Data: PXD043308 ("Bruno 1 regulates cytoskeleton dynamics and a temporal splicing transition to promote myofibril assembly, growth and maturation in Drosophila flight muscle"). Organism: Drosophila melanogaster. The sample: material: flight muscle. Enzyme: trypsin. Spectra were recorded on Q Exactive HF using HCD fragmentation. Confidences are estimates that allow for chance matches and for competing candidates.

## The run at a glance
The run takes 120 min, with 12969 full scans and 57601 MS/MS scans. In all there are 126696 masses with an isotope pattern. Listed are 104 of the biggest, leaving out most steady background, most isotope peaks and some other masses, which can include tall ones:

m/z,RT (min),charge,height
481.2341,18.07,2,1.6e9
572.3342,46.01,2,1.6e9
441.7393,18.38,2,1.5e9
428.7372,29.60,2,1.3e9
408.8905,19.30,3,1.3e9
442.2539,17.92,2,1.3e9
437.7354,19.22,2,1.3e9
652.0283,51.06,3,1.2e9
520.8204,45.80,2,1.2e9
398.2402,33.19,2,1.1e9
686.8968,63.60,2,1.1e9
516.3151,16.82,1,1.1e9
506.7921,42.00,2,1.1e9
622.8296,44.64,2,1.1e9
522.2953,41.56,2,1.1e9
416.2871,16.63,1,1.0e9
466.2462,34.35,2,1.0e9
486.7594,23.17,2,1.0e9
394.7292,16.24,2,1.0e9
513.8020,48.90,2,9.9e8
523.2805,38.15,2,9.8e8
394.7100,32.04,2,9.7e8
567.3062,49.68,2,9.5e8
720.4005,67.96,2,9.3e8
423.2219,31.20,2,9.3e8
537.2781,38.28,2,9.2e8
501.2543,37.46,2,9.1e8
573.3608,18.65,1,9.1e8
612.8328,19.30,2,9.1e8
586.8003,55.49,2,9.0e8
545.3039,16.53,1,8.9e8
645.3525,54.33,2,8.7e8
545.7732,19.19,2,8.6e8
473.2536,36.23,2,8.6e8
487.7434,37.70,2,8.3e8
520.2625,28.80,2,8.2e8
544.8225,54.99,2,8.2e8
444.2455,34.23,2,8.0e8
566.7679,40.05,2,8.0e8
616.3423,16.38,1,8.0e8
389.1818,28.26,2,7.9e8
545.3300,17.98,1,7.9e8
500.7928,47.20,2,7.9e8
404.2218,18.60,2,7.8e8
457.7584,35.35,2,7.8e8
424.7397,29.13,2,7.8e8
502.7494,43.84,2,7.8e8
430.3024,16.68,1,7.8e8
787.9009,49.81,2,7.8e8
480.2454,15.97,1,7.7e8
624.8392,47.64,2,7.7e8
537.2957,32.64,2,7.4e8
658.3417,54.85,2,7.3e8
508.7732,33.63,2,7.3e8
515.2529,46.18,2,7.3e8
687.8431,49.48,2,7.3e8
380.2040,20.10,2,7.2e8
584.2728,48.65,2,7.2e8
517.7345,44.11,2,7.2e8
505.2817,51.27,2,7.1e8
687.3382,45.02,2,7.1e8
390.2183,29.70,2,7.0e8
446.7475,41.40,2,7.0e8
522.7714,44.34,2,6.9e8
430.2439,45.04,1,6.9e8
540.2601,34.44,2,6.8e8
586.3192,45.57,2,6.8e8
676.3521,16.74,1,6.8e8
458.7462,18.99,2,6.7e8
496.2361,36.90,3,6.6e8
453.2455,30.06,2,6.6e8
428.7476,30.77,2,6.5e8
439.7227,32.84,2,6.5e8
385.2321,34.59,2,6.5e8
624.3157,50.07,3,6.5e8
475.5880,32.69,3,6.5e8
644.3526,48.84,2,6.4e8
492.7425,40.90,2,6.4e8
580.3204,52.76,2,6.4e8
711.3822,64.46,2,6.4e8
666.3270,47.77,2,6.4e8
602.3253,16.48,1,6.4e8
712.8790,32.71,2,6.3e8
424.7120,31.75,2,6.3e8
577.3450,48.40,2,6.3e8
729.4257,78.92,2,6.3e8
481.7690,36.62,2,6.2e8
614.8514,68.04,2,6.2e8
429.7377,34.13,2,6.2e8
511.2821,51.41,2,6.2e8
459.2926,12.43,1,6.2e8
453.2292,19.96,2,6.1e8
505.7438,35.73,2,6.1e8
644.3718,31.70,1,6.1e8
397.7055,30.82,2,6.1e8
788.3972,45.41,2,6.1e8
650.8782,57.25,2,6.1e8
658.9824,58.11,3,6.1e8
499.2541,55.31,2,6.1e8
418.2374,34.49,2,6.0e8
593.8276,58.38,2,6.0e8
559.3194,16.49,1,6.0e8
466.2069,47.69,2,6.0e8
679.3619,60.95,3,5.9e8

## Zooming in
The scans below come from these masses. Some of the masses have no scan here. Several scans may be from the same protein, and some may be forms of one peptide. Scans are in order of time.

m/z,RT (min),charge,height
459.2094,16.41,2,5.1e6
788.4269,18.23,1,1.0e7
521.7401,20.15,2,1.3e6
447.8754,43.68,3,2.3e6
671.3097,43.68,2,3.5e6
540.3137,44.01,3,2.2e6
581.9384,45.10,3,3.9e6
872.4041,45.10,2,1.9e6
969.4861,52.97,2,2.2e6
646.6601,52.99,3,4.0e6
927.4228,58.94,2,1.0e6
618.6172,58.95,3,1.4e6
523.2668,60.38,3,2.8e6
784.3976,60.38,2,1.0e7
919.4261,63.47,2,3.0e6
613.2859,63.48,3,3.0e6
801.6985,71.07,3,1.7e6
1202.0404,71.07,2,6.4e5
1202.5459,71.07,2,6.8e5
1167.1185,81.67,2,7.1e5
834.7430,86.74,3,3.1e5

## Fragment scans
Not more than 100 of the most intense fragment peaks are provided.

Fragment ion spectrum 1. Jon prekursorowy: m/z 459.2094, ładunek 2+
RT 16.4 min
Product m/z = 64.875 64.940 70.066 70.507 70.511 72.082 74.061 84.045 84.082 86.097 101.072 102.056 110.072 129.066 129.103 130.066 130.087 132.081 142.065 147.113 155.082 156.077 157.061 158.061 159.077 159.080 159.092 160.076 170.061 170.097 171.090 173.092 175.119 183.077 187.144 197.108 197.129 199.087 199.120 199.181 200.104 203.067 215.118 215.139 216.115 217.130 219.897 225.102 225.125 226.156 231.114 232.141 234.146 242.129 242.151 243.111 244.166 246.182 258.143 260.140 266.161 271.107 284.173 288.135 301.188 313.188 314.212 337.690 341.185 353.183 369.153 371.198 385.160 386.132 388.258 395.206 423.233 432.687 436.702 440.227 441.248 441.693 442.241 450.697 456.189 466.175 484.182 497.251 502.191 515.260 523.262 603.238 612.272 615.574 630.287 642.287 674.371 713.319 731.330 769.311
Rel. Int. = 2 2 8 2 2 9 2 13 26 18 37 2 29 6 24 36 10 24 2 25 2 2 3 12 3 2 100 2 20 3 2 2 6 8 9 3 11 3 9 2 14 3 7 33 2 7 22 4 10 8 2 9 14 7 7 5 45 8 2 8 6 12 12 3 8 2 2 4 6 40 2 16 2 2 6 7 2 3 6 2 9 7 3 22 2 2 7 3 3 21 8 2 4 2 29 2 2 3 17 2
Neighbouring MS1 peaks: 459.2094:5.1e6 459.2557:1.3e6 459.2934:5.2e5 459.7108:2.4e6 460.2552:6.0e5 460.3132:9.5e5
Assigned peaks: y1+ 147.11, y2+ 284.17, y5+ 515.26, y6+ 630.29, y7+ 731.33, b2+ 288.14, y1-H2O+ 129.10, y1-NH3+ 130.09, y2-H2O+ 266.16, y4-H2O+ 440.23, y5-H2O+ 497.25, y6-H2O+ 612.27, y7-H2O+ 713.32, a2+ 260.14, precursor-NH3++ 450.70, GSSH internal 369.15, imm T 74.06, imm K-NH3 84.08, imm H 110.07, imm W 159.09
Peptide: WTDGSSHK
Chance of being right: 0.99
From: Su(P) protein (mPges2, O77287)

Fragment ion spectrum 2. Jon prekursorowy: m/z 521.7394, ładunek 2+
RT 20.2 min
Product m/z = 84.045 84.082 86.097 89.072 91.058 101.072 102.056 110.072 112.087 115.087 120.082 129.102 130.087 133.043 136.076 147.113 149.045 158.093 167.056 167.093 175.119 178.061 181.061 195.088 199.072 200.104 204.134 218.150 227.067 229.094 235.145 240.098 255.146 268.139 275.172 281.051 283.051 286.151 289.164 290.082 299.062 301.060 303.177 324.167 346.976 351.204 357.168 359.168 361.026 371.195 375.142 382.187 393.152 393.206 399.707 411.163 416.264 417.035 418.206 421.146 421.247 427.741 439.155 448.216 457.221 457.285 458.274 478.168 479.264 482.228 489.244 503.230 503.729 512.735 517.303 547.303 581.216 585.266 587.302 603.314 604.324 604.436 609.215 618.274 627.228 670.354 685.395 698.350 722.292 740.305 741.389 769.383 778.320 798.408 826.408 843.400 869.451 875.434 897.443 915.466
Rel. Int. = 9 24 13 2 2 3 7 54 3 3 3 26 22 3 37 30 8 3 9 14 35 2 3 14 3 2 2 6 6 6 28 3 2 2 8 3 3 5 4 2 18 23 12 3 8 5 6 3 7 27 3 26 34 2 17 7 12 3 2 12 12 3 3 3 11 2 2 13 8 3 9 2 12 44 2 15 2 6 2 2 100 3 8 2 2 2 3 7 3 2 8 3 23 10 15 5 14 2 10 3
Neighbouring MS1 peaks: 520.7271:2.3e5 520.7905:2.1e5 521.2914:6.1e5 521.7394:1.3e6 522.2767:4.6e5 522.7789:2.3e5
Assigned peaks: y1+ 175.12, y2+ 303.18, y3+ 416.26, y4+ 547.30, y5+ 604.32, y6+ 741.39, y6++ 371.20, y7+ 798.41, y7++ 399.71, y8++ 457.22, b4+ 439.16, b6+ 627.23, b7+ 740.31, y1-NH3+ 158.09, y2-NH3+ 286.15, y5-NH3+ 587.30, y8-H2O++ 448.22, b2-H2O+ 227.07, b4-H2O+ 421.15, b5-H2O+ 478.17, b6-H2O+ 609.22, b7-H2O+ 722.29, a1+ 102.06, a4+ 411.16, precursor-H2O++ 512.74, GH-CO internal 167.09, GH internal 195.09, imm E-H2O 84.05, imm L/I 86.10, imm Q 101.07, imm H 110.07, imm R-NH3 112.09
Peptide: EDGHGMIQR
Chance of being right: 0.99
From: Heat shock protein 27 (Hsp27, P02518)
Probably co-isolated: SDRPELAGAK, charge 2, m/z 522.28; its peaks: y1+ 147.11, y2+ 218.15, y3+ 275.17, b3+ 359.17, b5+ 585.27, b6+ 698.35, b7+ 769.38, b8+ 826.41, b9+ 897.44

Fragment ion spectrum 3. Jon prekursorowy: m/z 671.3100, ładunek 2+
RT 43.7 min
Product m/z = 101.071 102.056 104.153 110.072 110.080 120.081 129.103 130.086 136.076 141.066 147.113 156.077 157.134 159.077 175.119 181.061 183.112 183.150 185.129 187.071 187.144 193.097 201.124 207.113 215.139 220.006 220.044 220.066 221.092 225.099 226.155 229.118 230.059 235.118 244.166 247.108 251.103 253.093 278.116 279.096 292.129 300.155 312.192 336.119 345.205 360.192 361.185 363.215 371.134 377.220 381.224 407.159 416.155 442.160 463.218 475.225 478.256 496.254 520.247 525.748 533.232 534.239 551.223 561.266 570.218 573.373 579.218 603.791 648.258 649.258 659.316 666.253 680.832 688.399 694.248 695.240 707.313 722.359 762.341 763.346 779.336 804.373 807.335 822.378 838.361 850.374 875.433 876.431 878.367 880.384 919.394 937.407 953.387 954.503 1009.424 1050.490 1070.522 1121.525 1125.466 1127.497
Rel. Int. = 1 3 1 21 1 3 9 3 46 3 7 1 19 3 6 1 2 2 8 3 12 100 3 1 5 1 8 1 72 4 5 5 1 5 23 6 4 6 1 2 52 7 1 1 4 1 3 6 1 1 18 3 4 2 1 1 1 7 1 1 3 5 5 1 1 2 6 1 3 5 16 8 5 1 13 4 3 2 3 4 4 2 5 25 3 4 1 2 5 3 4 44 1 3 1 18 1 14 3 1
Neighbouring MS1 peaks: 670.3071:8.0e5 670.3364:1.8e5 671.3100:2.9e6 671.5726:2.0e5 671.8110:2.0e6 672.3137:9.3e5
Assigned peaks: y1+ 147.11, y2+ 244.17, y3+ 381.22, y4+ 496.25, y5+ 659.32, y6+ 822.38, y7+ 937.41, y8+ 1050.49, y8++ 525.75, y9+ 1121.53, y9++ 561.27, b2+ 221.09, b3+ 292.13, y1-H2O+ 129.10, y1-NH3+ 130.09, y2-H2O+ 226.16, y3-H2O+ 363.22, y6-H2O+ 804.37, y7-H2O+ 919.39, a2+ 193.10, AL-CO internal 157.13, AL internal 185.13, LD-CO internal 201.12, DH-CO internal 225.10, LD internal 229.12, HP internal 235.12, DY-CO internal 251.10, DH internal 253.09, DY internal 279.10, ALD internal 300.16, YDH internal 416.16, DYY internal 442.16, YALD internal 463.22, YYDH internal 579.22, imm H 110.07, imm Y 136.08
Peptide: GYALDYYDHPK
Chance of being right: 0.99
From: Cuticular protein 62Bb, isoform A (Cpr62Bb, Q9W078)

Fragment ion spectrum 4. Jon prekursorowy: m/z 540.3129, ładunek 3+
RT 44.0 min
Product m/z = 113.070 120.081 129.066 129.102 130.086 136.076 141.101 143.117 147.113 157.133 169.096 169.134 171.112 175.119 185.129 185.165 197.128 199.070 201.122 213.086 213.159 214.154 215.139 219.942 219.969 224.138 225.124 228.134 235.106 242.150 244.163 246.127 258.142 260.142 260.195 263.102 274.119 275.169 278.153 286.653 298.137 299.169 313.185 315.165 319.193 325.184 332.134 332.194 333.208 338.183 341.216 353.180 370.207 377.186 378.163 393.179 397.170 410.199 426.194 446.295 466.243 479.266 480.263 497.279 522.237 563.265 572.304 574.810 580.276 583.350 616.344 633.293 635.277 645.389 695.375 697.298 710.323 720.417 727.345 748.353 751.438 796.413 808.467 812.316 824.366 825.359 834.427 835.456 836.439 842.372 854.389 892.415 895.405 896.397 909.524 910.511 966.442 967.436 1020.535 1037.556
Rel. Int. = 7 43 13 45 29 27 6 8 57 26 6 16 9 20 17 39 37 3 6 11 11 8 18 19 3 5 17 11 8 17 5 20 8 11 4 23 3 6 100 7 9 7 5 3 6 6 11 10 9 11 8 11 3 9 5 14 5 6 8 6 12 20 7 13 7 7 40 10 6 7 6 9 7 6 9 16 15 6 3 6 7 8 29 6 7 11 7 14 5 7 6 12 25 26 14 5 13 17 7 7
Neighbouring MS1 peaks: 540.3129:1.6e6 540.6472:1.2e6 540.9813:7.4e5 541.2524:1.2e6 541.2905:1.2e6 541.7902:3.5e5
Assigned peaks: y1+ 147.11, y3+ 333.21, y4+ 446.30, y5+ 583.35, y7+ 751.44, y8+ 808.47, y9+ 909.52, y10+ 1037.56, b2+ 213.16, b3+ 341.22, y1-H2O+ 129.10, y1-NH3+ 130.09, y4-NH3++ 215.14, y6-NH3++ 319.19, y10-NH3+ 1020.54, y11-NH3++ 574.81, y13-NH3++ 695.38, a2+ 185.17, HLS internal 338.18, QIQ internal 370.21
Peptide: IVQIQQTGPAHLSVK
Chance of being right: 0.99
From: Heat shock protein 27 (Hsp27, P02518)

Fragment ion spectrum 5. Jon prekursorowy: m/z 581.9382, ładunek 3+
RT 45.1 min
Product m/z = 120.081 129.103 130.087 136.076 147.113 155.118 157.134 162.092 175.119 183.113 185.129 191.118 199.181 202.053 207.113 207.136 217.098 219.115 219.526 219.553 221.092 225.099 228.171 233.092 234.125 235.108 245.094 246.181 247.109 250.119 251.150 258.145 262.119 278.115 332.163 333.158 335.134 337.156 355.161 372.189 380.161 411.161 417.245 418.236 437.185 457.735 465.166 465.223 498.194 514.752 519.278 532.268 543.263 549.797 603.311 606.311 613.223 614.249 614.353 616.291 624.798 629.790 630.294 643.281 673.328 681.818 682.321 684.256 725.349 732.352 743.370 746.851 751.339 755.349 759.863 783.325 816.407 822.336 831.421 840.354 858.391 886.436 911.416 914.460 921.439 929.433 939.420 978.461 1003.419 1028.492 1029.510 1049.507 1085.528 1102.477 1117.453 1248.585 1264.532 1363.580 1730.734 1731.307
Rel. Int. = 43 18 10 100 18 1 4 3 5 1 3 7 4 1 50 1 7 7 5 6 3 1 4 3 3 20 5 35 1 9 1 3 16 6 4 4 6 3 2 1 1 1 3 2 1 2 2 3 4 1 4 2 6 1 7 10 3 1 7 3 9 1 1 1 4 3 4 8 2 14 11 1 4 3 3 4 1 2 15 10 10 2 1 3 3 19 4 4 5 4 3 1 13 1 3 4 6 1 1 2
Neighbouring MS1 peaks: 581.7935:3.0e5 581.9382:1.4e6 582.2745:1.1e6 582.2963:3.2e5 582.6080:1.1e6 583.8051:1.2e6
Assigned peaks: y1+ 147.11, y2+ 246.18, y4+ 418.24, y5+ 519.28, y6+ 606.31, y7+ 743.37, y7++ 372.19, y8+ 858.39, y9+ 929.43, y9++ 465.22, y10+ 1028.49, y10++ 514.75, y11+ 1085.53, y11++ 543.26, y12+ 1248.59, y12++ 624.80, y13++ 681.82, y14++ 755.35, b2+ 235.11, y1-H2O+ 129.10, y1-NH3+ 130.09, y2-H2O+ 228.17, y7-H2O+ 725.35, y9-H2O+ 911.42, y12-NH3++ 616.29, y14-NH3++ 746.85, b2-H2O+ 217.10, a2+ 207.11, AF-CO internal 191.12, AF internal 219.12, YG internal 221.09, HS internal 225.10, FN-CO internal 234.13, NY-CO internal 250.12, FN internal 262.12, NY internal 278.12, AFN internal 333.16, NYG internal 335.13, ADHS internal 411.16, imm F 120.08, imm Y 136.08, y13++ 13C 682.32
Peptide: YAFNYGVADHSTGDVK
Chance of being right: 0.99
From: Cuticular protein 62Bb, isoform A (Cpr62Bb, Q9W078)

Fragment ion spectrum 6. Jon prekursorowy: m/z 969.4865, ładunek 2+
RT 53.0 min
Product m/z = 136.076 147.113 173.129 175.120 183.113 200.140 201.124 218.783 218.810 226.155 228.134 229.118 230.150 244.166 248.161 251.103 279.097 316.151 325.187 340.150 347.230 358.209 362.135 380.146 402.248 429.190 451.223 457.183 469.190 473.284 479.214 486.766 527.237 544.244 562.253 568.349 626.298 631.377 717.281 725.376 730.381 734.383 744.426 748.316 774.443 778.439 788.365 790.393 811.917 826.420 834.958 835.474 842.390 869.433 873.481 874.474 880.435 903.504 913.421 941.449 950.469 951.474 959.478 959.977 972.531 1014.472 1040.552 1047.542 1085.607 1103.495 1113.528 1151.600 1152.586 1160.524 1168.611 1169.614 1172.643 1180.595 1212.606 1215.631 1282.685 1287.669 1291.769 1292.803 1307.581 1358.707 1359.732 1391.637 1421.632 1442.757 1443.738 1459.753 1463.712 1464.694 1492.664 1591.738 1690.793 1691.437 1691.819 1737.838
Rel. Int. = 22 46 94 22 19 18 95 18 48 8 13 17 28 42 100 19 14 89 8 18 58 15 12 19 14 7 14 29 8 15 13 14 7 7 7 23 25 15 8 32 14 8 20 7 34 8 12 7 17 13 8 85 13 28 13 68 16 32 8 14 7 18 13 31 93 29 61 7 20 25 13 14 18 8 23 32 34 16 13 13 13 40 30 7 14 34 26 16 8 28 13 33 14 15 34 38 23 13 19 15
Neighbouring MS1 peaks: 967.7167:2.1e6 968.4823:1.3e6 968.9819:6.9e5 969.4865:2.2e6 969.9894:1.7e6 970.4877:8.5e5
Assigned peaks: y1+ 147.11, y2+ 248.16, y3+ 347.23, y6+ 631.38, y7+ 778.44, y8+ 835.47, y9+ 972.53, y9++ 486.77, y10+ 1085.61, y11+ 1172.64, y12+ 1287.67, y13+ 1358.71, y14+ 1459.75, y14++ 730.38, y15++ 811.92, y16+ 1737.84, y16++ 869.43, b2+ 201.12, b3+ 316.15, b4+ 479.21, b10+ 1103.50, b11+ 1160.52, b12+ 1307.58, b13+ 1421.63, b14+ 1492.66, b15+ 1591.74, b16+ 1690.79, y2-H2O+ 230.15, b2-H2O+ 183.11, b5-H2O+ 562.25, b7-H2O+ 748.32, a2+ 173.13, DY-CO internal 251.10, DY internal 279.10, DYT-H2O internal 362.14, DYT internal 380.15, imm Y 136.08
Peptide: TVDYTADSIHGFNAVVTK
Chance of being right: 0.99
From: Cuticular protein 62Bb, isoform A (Cpr62Bb, Q9W078)

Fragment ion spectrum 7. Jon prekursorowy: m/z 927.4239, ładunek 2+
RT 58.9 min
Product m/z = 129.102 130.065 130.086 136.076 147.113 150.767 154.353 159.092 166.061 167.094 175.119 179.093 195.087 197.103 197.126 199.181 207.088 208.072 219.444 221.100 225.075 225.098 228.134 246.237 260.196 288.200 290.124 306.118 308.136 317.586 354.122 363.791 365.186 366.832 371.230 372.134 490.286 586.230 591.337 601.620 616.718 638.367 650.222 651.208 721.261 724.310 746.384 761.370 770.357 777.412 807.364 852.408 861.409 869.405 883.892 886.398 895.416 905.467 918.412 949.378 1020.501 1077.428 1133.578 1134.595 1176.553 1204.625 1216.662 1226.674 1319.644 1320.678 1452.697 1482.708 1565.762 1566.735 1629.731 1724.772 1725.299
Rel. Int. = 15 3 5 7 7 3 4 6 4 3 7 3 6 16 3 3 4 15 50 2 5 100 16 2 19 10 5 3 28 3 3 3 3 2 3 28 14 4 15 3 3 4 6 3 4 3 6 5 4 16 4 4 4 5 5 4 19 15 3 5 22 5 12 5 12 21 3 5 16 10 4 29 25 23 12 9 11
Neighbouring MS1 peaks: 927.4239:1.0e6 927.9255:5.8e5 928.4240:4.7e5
Assigned peaks: y1+ 147.11, y2+ 260.20, y4+ 490.29, y5+ 591.34, y6+ 777.41, y7+ 905.47, y8+ 1020.50, y9+ 1133.58, y10+ 1204.63, y11+ 1319.64, y12+ 1482.71, y13+ 1629.73, y14++ 883.89, b2+ 225.10, b3+ 372.13, b5+ 650.22, b6+ 721.26, b8+ 949.38, b9+ 1077.43, y1-H2O+ 129.10, y1-NH3+ 130.09, y3-H2O+ 371.23, b2-H2O+ 207.09, b3-CH4SO+ 308.14, b3-H2O+ 354.12, b12-H2O++ 724.31, a2+ 197.10, precursor-CH4SO++ 895.42, precursor-H2O++ 918.41, imm Y 136.08, imm W 159.09
Peptide: SHM[+15.9949]YDALDQWTTELK
Chance of being right: 0.99
From: Su(P) protein (mPges2, O77287)

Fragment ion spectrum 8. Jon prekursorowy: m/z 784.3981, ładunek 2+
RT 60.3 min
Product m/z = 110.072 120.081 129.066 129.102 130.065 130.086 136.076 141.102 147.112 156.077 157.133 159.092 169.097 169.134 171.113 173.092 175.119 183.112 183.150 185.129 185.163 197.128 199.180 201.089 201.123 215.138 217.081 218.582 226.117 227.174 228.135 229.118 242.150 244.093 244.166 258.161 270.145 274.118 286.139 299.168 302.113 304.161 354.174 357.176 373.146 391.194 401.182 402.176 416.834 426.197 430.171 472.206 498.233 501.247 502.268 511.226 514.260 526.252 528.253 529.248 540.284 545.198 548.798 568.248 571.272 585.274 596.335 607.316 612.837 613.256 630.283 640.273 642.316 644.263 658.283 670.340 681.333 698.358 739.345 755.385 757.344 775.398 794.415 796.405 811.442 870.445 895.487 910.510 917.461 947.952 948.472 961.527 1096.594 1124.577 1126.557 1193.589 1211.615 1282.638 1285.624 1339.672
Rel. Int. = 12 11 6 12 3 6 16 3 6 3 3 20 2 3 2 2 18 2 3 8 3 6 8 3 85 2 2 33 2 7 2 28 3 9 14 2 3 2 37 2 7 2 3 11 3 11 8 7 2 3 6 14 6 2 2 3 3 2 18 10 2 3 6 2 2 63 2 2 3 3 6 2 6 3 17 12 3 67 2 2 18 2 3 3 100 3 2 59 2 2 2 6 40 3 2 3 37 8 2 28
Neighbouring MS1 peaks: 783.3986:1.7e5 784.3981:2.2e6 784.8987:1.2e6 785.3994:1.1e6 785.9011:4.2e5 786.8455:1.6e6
Assigned peaks: y1+ 175.12, y2+ 304.16, y3+ 391.19, y4+ 528.25, y5+ 585.27, y6+ 698.36, y7+ 811.44, y8+ 910.51, y9+ 1096.59, y9++ 548.80, y10+ 1211.62, y12+ 1339.67, y12++ 670.34, b2+ 229.12, b3+ 286.14, b4+ 357.18, b5+ 472.21, b6+ 658.28, b7+ 757.34, y4-NH3+ 511.23, y5-NH3+ 568.25, y6-NH3+ 681.33, y7-NH3+ 794.42, y9-NH3++ 540.28, b6-H2O+ 640.27, b7-H2O+ 739.35, a2+ 201.12, precursor-H2O++ 775.40, GA internal 129.07, IG internal 171.11, IL-CO internal 199.18, SE internal 217.08, IL internal 227.17, IGA internal 242.15, GAD internal 244.09, DW-CO internal 274.12, DW internal 302.11, DWV internal 401.18, GADW internal 430.17, imm H 110.07, imm W 159.09
Peptide: DIGADWVILGHSER
Chance of being right: 0.99
From: Triosephosphate isomerase (Tpi, P29613)

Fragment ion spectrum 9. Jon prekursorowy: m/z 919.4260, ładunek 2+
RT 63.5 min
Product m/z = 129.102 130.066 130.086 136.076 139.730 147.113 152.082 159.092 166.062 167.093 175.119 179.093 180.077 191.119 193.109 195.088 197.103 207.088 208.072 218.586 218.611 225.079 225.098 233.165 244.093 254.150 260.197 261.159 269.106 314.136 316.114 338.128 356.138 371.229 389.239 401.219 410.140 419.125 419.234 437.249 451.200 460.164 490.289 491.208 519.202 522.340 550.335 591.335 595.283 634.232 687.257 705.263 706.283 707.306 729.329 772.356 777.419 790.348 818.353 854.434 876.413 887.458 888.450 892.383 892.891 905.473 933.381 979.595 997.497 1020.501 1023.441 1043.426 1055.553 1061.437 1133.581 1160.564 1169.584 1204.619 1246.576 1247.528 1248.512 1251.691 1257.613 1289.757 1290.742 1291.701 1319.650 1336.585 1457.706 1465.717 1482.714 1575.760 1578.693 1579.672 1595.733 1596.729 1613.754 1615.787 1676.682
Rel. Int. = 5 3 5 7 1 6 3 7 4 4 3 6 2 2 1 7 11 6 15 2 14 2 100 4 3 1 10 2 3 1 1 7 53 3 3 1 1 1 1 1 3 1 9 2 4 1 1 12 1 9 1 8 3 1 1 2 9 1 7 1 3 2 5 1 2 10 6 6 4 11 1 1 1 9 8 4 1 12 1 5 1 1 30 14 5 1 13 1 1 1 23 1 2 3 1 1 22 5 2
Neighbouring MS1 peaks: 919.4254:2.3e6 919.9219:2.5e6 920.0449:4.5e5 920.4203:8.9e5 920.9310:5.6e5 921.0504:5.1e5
Relative to scan 7, this peptide measures about 16.00 Da lighter. Recurring here: scan 7's y5+, y6+, y7+, y8+, y9+, y10+, y11+ and y12+. Shifted by that mass: scan 7's b3+ to 356.14, b5+ to 634.23, b6+ to 705.26, b8+ to 933.38, b9+ to 1061.44.
Assigned peaks: y1+ 147.11, y2+ 260.20, y3+ 389.24, y4+ 490.29, y5+ 591.34, y6+ 777.42, y7+ 905.47, y8+ 1020.50, y9+ 1133.58, y10+ 1204.62, y11+ 1319.65, y12+ 1482.71, y13+ 1613.75, b2+ 225.10, b3+ 356.14, b4+ 519.20, b5+ 634.23, b6+ 705.26, b7+ 818.35, b8+ 933.38, b9+ 1061.44, b10+ 1247.53, y1-H2O+ 129.10, y1-NH3+ 130.09, y3-H2O+ 371.23, y7-H2O+ 887.46, y7-NH3+ 888.45, y13-H2O+ 1595.73, y13-NH3+ 1596.73, b2-H2O+ 207.09, b3-H2O+ 338.13, b6-H2O+ 687.26, b9-H2O+ 1043.43, a2+ 197.10, a4+ 491.21, DQ internal 244.09, HM internal 269.11, MYD internal 410.14, imm Y 136.08, imm W 159.09
Peptide: SHMYDALDQWTTELK
Chance of being right: 0.99
From: Su(P) protein (mPges2, O77287)

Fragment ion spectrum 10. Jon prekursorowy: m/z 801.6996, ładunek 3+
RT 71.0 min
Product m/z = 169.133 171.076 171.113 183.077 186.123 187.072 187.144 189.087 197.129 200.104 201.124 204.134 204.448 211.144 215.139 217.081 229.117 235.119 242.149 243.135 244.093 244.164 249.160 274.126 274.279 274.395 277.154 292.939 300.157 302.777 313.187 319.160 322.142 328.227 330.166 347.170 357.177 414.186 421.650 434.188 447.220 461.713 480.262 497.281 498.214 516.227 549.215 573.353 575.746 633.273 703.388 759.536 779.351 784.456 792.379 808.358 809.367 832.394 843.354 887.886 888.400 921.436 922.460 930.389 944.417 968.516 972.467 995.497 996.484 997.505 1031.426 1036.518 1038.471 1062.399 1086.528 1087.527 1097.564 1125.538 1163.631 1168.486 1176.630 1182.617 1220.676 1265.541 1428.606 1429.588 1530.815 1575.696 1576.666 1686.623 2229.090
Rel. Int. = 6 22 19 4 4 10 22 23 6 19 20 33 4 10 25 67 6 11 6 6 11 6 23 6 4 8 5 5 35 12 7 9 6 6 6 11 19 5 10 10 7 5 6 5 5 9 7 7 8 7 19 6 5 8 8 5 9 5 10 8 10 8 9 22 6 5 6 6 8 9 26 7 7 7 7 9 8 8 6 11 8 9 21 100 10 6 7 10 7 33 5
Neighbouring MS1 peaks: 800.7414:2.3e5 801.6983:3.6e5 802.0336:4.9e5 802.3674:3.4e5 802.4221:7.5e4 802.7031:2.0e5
Assigned peaks: y2+ 204.13, y3+ 319.16, y4+ 434.19, y5+ 549.22, y7+ 843.35, y8+ 930.39, y9+ 1031.43, y10+ 1168.49, y11+ 1265.54, y11++ 633.27, y12+ 1428.61, y15++ 887.89, y16++ 944.42, b2+ 217.08, b3+ 330.17, b5+ 516.23, y2-H2O+ 186.12, y10-H2O++ 575.75, b5-H2O+ 498.21, a2+ 189.09, IGE internal 300.16, LAQ internal 313.19, AQF internal 347.17
Peptide: TDIGELAQFYPHTSFFDDDGK
Chance of being right: 0.99
From: Su(P) protein (mPges2, O77287)

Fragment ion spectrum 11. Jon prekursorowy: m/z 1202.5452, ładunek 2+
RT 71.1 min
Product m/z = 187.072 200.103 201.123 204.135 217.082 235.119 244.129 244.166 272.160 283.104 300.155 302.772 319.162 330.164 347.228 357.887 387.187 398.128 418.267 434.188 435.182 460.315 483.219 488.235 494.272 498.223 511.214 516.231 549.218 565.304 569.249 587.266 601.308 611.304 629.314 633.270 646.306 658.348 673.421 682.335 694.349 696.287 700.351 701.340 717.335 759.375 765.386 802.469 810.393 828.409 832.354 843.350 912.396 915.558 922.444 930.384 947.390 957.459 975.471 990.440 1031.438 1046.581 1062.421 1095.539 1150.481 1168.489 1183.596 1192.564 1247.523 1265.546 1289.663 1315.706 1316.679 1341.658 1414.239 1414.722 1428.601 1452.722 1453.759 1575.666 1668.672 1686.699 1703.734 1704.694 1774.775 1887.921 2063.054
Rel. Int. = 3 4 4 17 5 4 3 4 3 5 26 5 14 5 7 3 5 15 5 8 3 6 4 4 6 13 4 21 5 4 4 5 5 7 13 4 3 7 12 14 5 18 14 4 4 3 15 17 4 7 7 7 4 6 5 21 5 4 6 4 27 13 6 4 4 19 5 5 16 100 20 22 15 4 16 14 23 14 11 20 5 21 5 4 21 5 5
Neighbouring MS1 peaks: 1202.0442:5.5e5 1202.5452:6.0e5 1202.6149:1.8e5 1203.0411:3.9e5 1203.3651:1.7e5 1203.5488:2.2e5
Assigned peaks: y2+ 204.14, y3+ 319.16, y4+ 434.19, y5+ 549.22, y6+ 696.29, y7+ 843.35, y8+ 930.38, y9+ 1031.44, y10+ 1168.49, y11+ 1265.55, y11++ 633.27, y12+ 1428.60, y13+ 1575.67, y14+ 1703.73, y15+ 1774.78, b2+ 217.08, b3+ 330.16, b4+ 387.19, b5+ 516.23, b6+ 629.31, b7+ 700.35, b8+ 828.41, b9+ 975.47, y10-H2O+ 1150.48, y11-H2O+ 1247.52, y14-NH3+ 1686.70, b5-H2O+ 498.22, b6-H2O+ 611.30, b7-H2O+ 682.34, b8-H2O+ 810.39, b9-H2O+ 957.46, a5+ 488.24, GE internal 187.07, AQ internal 200.10, PH internal 235.12, IGE internal 300.16, PHTSFF internal 717.34
Peptide: TDIGELAQFYPHTSFFDDDGK as its M+1 isotope
Chance of being right: 0.99
From: Su(P) protein (mPges2, O77287)

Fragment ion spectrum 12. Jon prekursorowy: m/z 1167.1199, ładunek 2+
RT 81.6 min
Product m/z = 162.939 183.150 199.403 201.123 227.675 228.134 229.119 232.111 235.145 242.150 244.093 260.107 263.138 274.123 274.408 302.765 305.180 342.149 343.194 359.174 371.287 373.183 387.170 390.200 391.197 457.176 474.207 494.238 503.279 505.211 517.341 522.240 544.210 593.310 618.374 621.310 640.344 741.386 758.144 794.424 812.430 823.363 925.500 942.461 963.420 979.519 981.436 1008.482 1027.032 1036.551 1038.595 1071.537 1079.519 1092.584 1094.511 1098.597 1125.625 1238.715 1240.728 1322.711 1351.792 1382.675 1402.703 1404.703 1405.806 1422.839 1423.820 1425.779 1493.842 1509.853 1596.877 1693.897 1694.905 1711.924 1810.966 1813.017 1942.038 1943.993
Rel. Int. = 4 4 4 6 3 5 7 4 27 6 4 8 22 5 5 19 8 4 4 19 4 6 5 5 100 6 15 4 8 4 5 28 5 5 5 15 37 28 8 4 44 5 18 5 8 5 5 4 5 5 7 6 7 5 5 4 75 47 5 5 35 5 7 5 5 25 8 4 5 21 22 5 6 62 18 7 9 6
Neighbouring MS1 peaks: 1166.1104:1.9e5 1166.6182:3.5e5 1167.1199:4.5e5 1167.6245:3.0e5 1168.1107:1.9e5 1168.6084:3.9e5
Assigned peaks: y3+ 390.20, y4+ 503.28, y5+ 640.34, y6+ 741.39, y7+ 812.43, y8+ 925.50, y9+ 1038.60, y10+ 1125.63, y11+ 1238.72, y12+ 1351.79, y13+ 1422.84, y14+ 1509.85, y15+ 1596.88, y16+ 1711.92, y17+ 1810.97, y18+ 1942.04, b2+ 263.14, b3+ 391.20, b4+ 522.24, b5+ 621.31, b7+ 823.36, b9+ 981.44, b10+ 1094.51, y7-H2O+ 794.42, y13-NH3+ 1405.81, y16-H2O+ 1693.90, y16-NH3+ 1694.91, b3-H2O+ 373.18, b4-NH3+ 505.21, b9-H2O+ 963.42, b19-H2O++ 1027.03, a2+ 235.15, a5+ 593.31, IS internal 201.12, VQ internal 228.13, QM-CO internal 232.11, LQ internal 242.15, QD internal 244.09, QM internal 260.11, VQM internal 359.17, HLQD internal 494.24
Peptide: YVQMVDSSAIISLIATHLQDK as its M+1 isotope
Chance of being right: 0.99
From: Su(P) protein (mPges2, O77287)

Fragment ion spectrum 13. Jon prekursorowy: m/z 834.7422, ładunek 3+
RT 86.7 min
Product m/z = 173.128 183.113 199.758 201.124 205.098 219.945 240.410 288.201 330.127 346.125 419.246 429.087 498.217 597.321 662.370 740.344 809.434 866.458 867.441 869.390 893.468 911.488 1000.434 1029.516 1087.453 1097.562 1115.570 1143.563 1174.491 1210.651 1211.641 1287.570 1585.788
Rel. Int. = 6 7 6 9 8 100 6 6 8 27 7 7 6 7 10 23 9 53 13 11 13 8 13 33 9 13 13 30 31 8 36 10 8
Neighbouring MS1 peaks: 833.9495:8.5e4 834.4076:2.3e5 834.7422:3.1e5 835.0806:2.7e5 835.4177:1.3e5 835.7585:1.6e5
Assigned peaks: y6+ 740.34, y7+ 869.39, y8+ 1000.43, y9+ 1087.45, y10+ 1174.49, y11+ 1287.57, b9+ 911.49, b11+ 1115.57, b9-H2O+ 893.47, b11-H2O+ 1097.56
Peptide: QPSLADLSVFGVLSSMEGC[+57.0215]QTFK as its M+1 isotope
Chance of being right: 0.90
From: Su(P) protein (mPges2, O77287)

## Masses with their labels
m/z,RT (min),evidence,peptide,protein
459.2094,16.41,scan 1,WTDGSSHK,mPges2
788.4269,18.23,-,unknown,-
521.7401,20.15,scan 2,EDGHGMIQR,Hsp27
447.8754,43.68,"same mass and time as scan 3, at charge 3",GYALDYYDHPK,Cpr62Bb
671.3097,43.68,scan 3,GYALDYYDHPK,Cpr62Bb
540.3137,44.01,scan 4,IVQIQQTGPAHLSVK,Hsp27
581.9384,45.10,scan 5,YAFNYGVADHSTGDVK,Cpr62Bb
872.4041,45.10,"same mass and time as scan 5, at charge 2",YAFNYGVADHSTGDVK,Cpr62Bb
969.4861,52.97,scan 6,TVDYTADSIHGFNAVVTK,Cpr62Bb
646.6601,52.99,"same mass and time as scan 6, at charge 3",TVDYTADSIHGFNAVVTK,Cpr62Bb
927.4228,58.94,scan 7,SHM[+15.9949]YDALDQWTTELK,mPges2
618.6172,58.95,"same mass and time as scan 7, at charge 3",SHM[+15.9949]YDALDQWTTELK,mPges2
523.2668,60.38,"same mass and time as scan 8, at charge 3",DIGADWVILGHSER,Tpi
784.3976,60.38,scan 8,DIGADWVILGHSER,Tpi
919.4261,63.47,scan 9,SHMYDALDQWTTELK,mPges2
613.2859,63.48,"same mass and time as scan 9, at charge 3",SHMYDALDQWTTELK,mPges2
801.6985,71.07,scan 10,TDIGELAQFYPHTSFFDDDGK,mPges2
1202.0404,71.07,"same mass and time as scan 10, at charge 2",TDIGELAQFYPHTSFFDDDGK,mPges2
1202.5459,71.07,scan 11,TDIGELAQFYPHTSFFDDDGK as its M+1 isotope,mPges2
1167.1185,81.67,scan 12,YVQMVDSSAIISLIATHLQDK as its M+1 isotope,mPges2
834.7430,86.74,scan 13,QPSLADLSVFGVLSSMEGC[+57.0215]QTFK as its M+1 isotope,mPges2

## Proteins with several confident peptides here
- Scans 1, 7, 9, 10, 11, 12 and 13: 5 peptides of Su(P) protein (mPges2, O77287). These scans cover residues 84-91, 183-203, 205-225, 332-346 and 357-379 of its 419 residues.
- Scans 2 and 4: 2 peptides of Heat shock protein 27 (Hsp27, P02518). These scans cover residues 123-131 and 176-190 of its 213 residues.
- Scans 3, 5 and 6: 3 peptides of Cuticular protein 62Bb, isoform A (Cpr62Bb, Q9W078). These scans cover residues 24-50 and 76-93 of its 194 residues.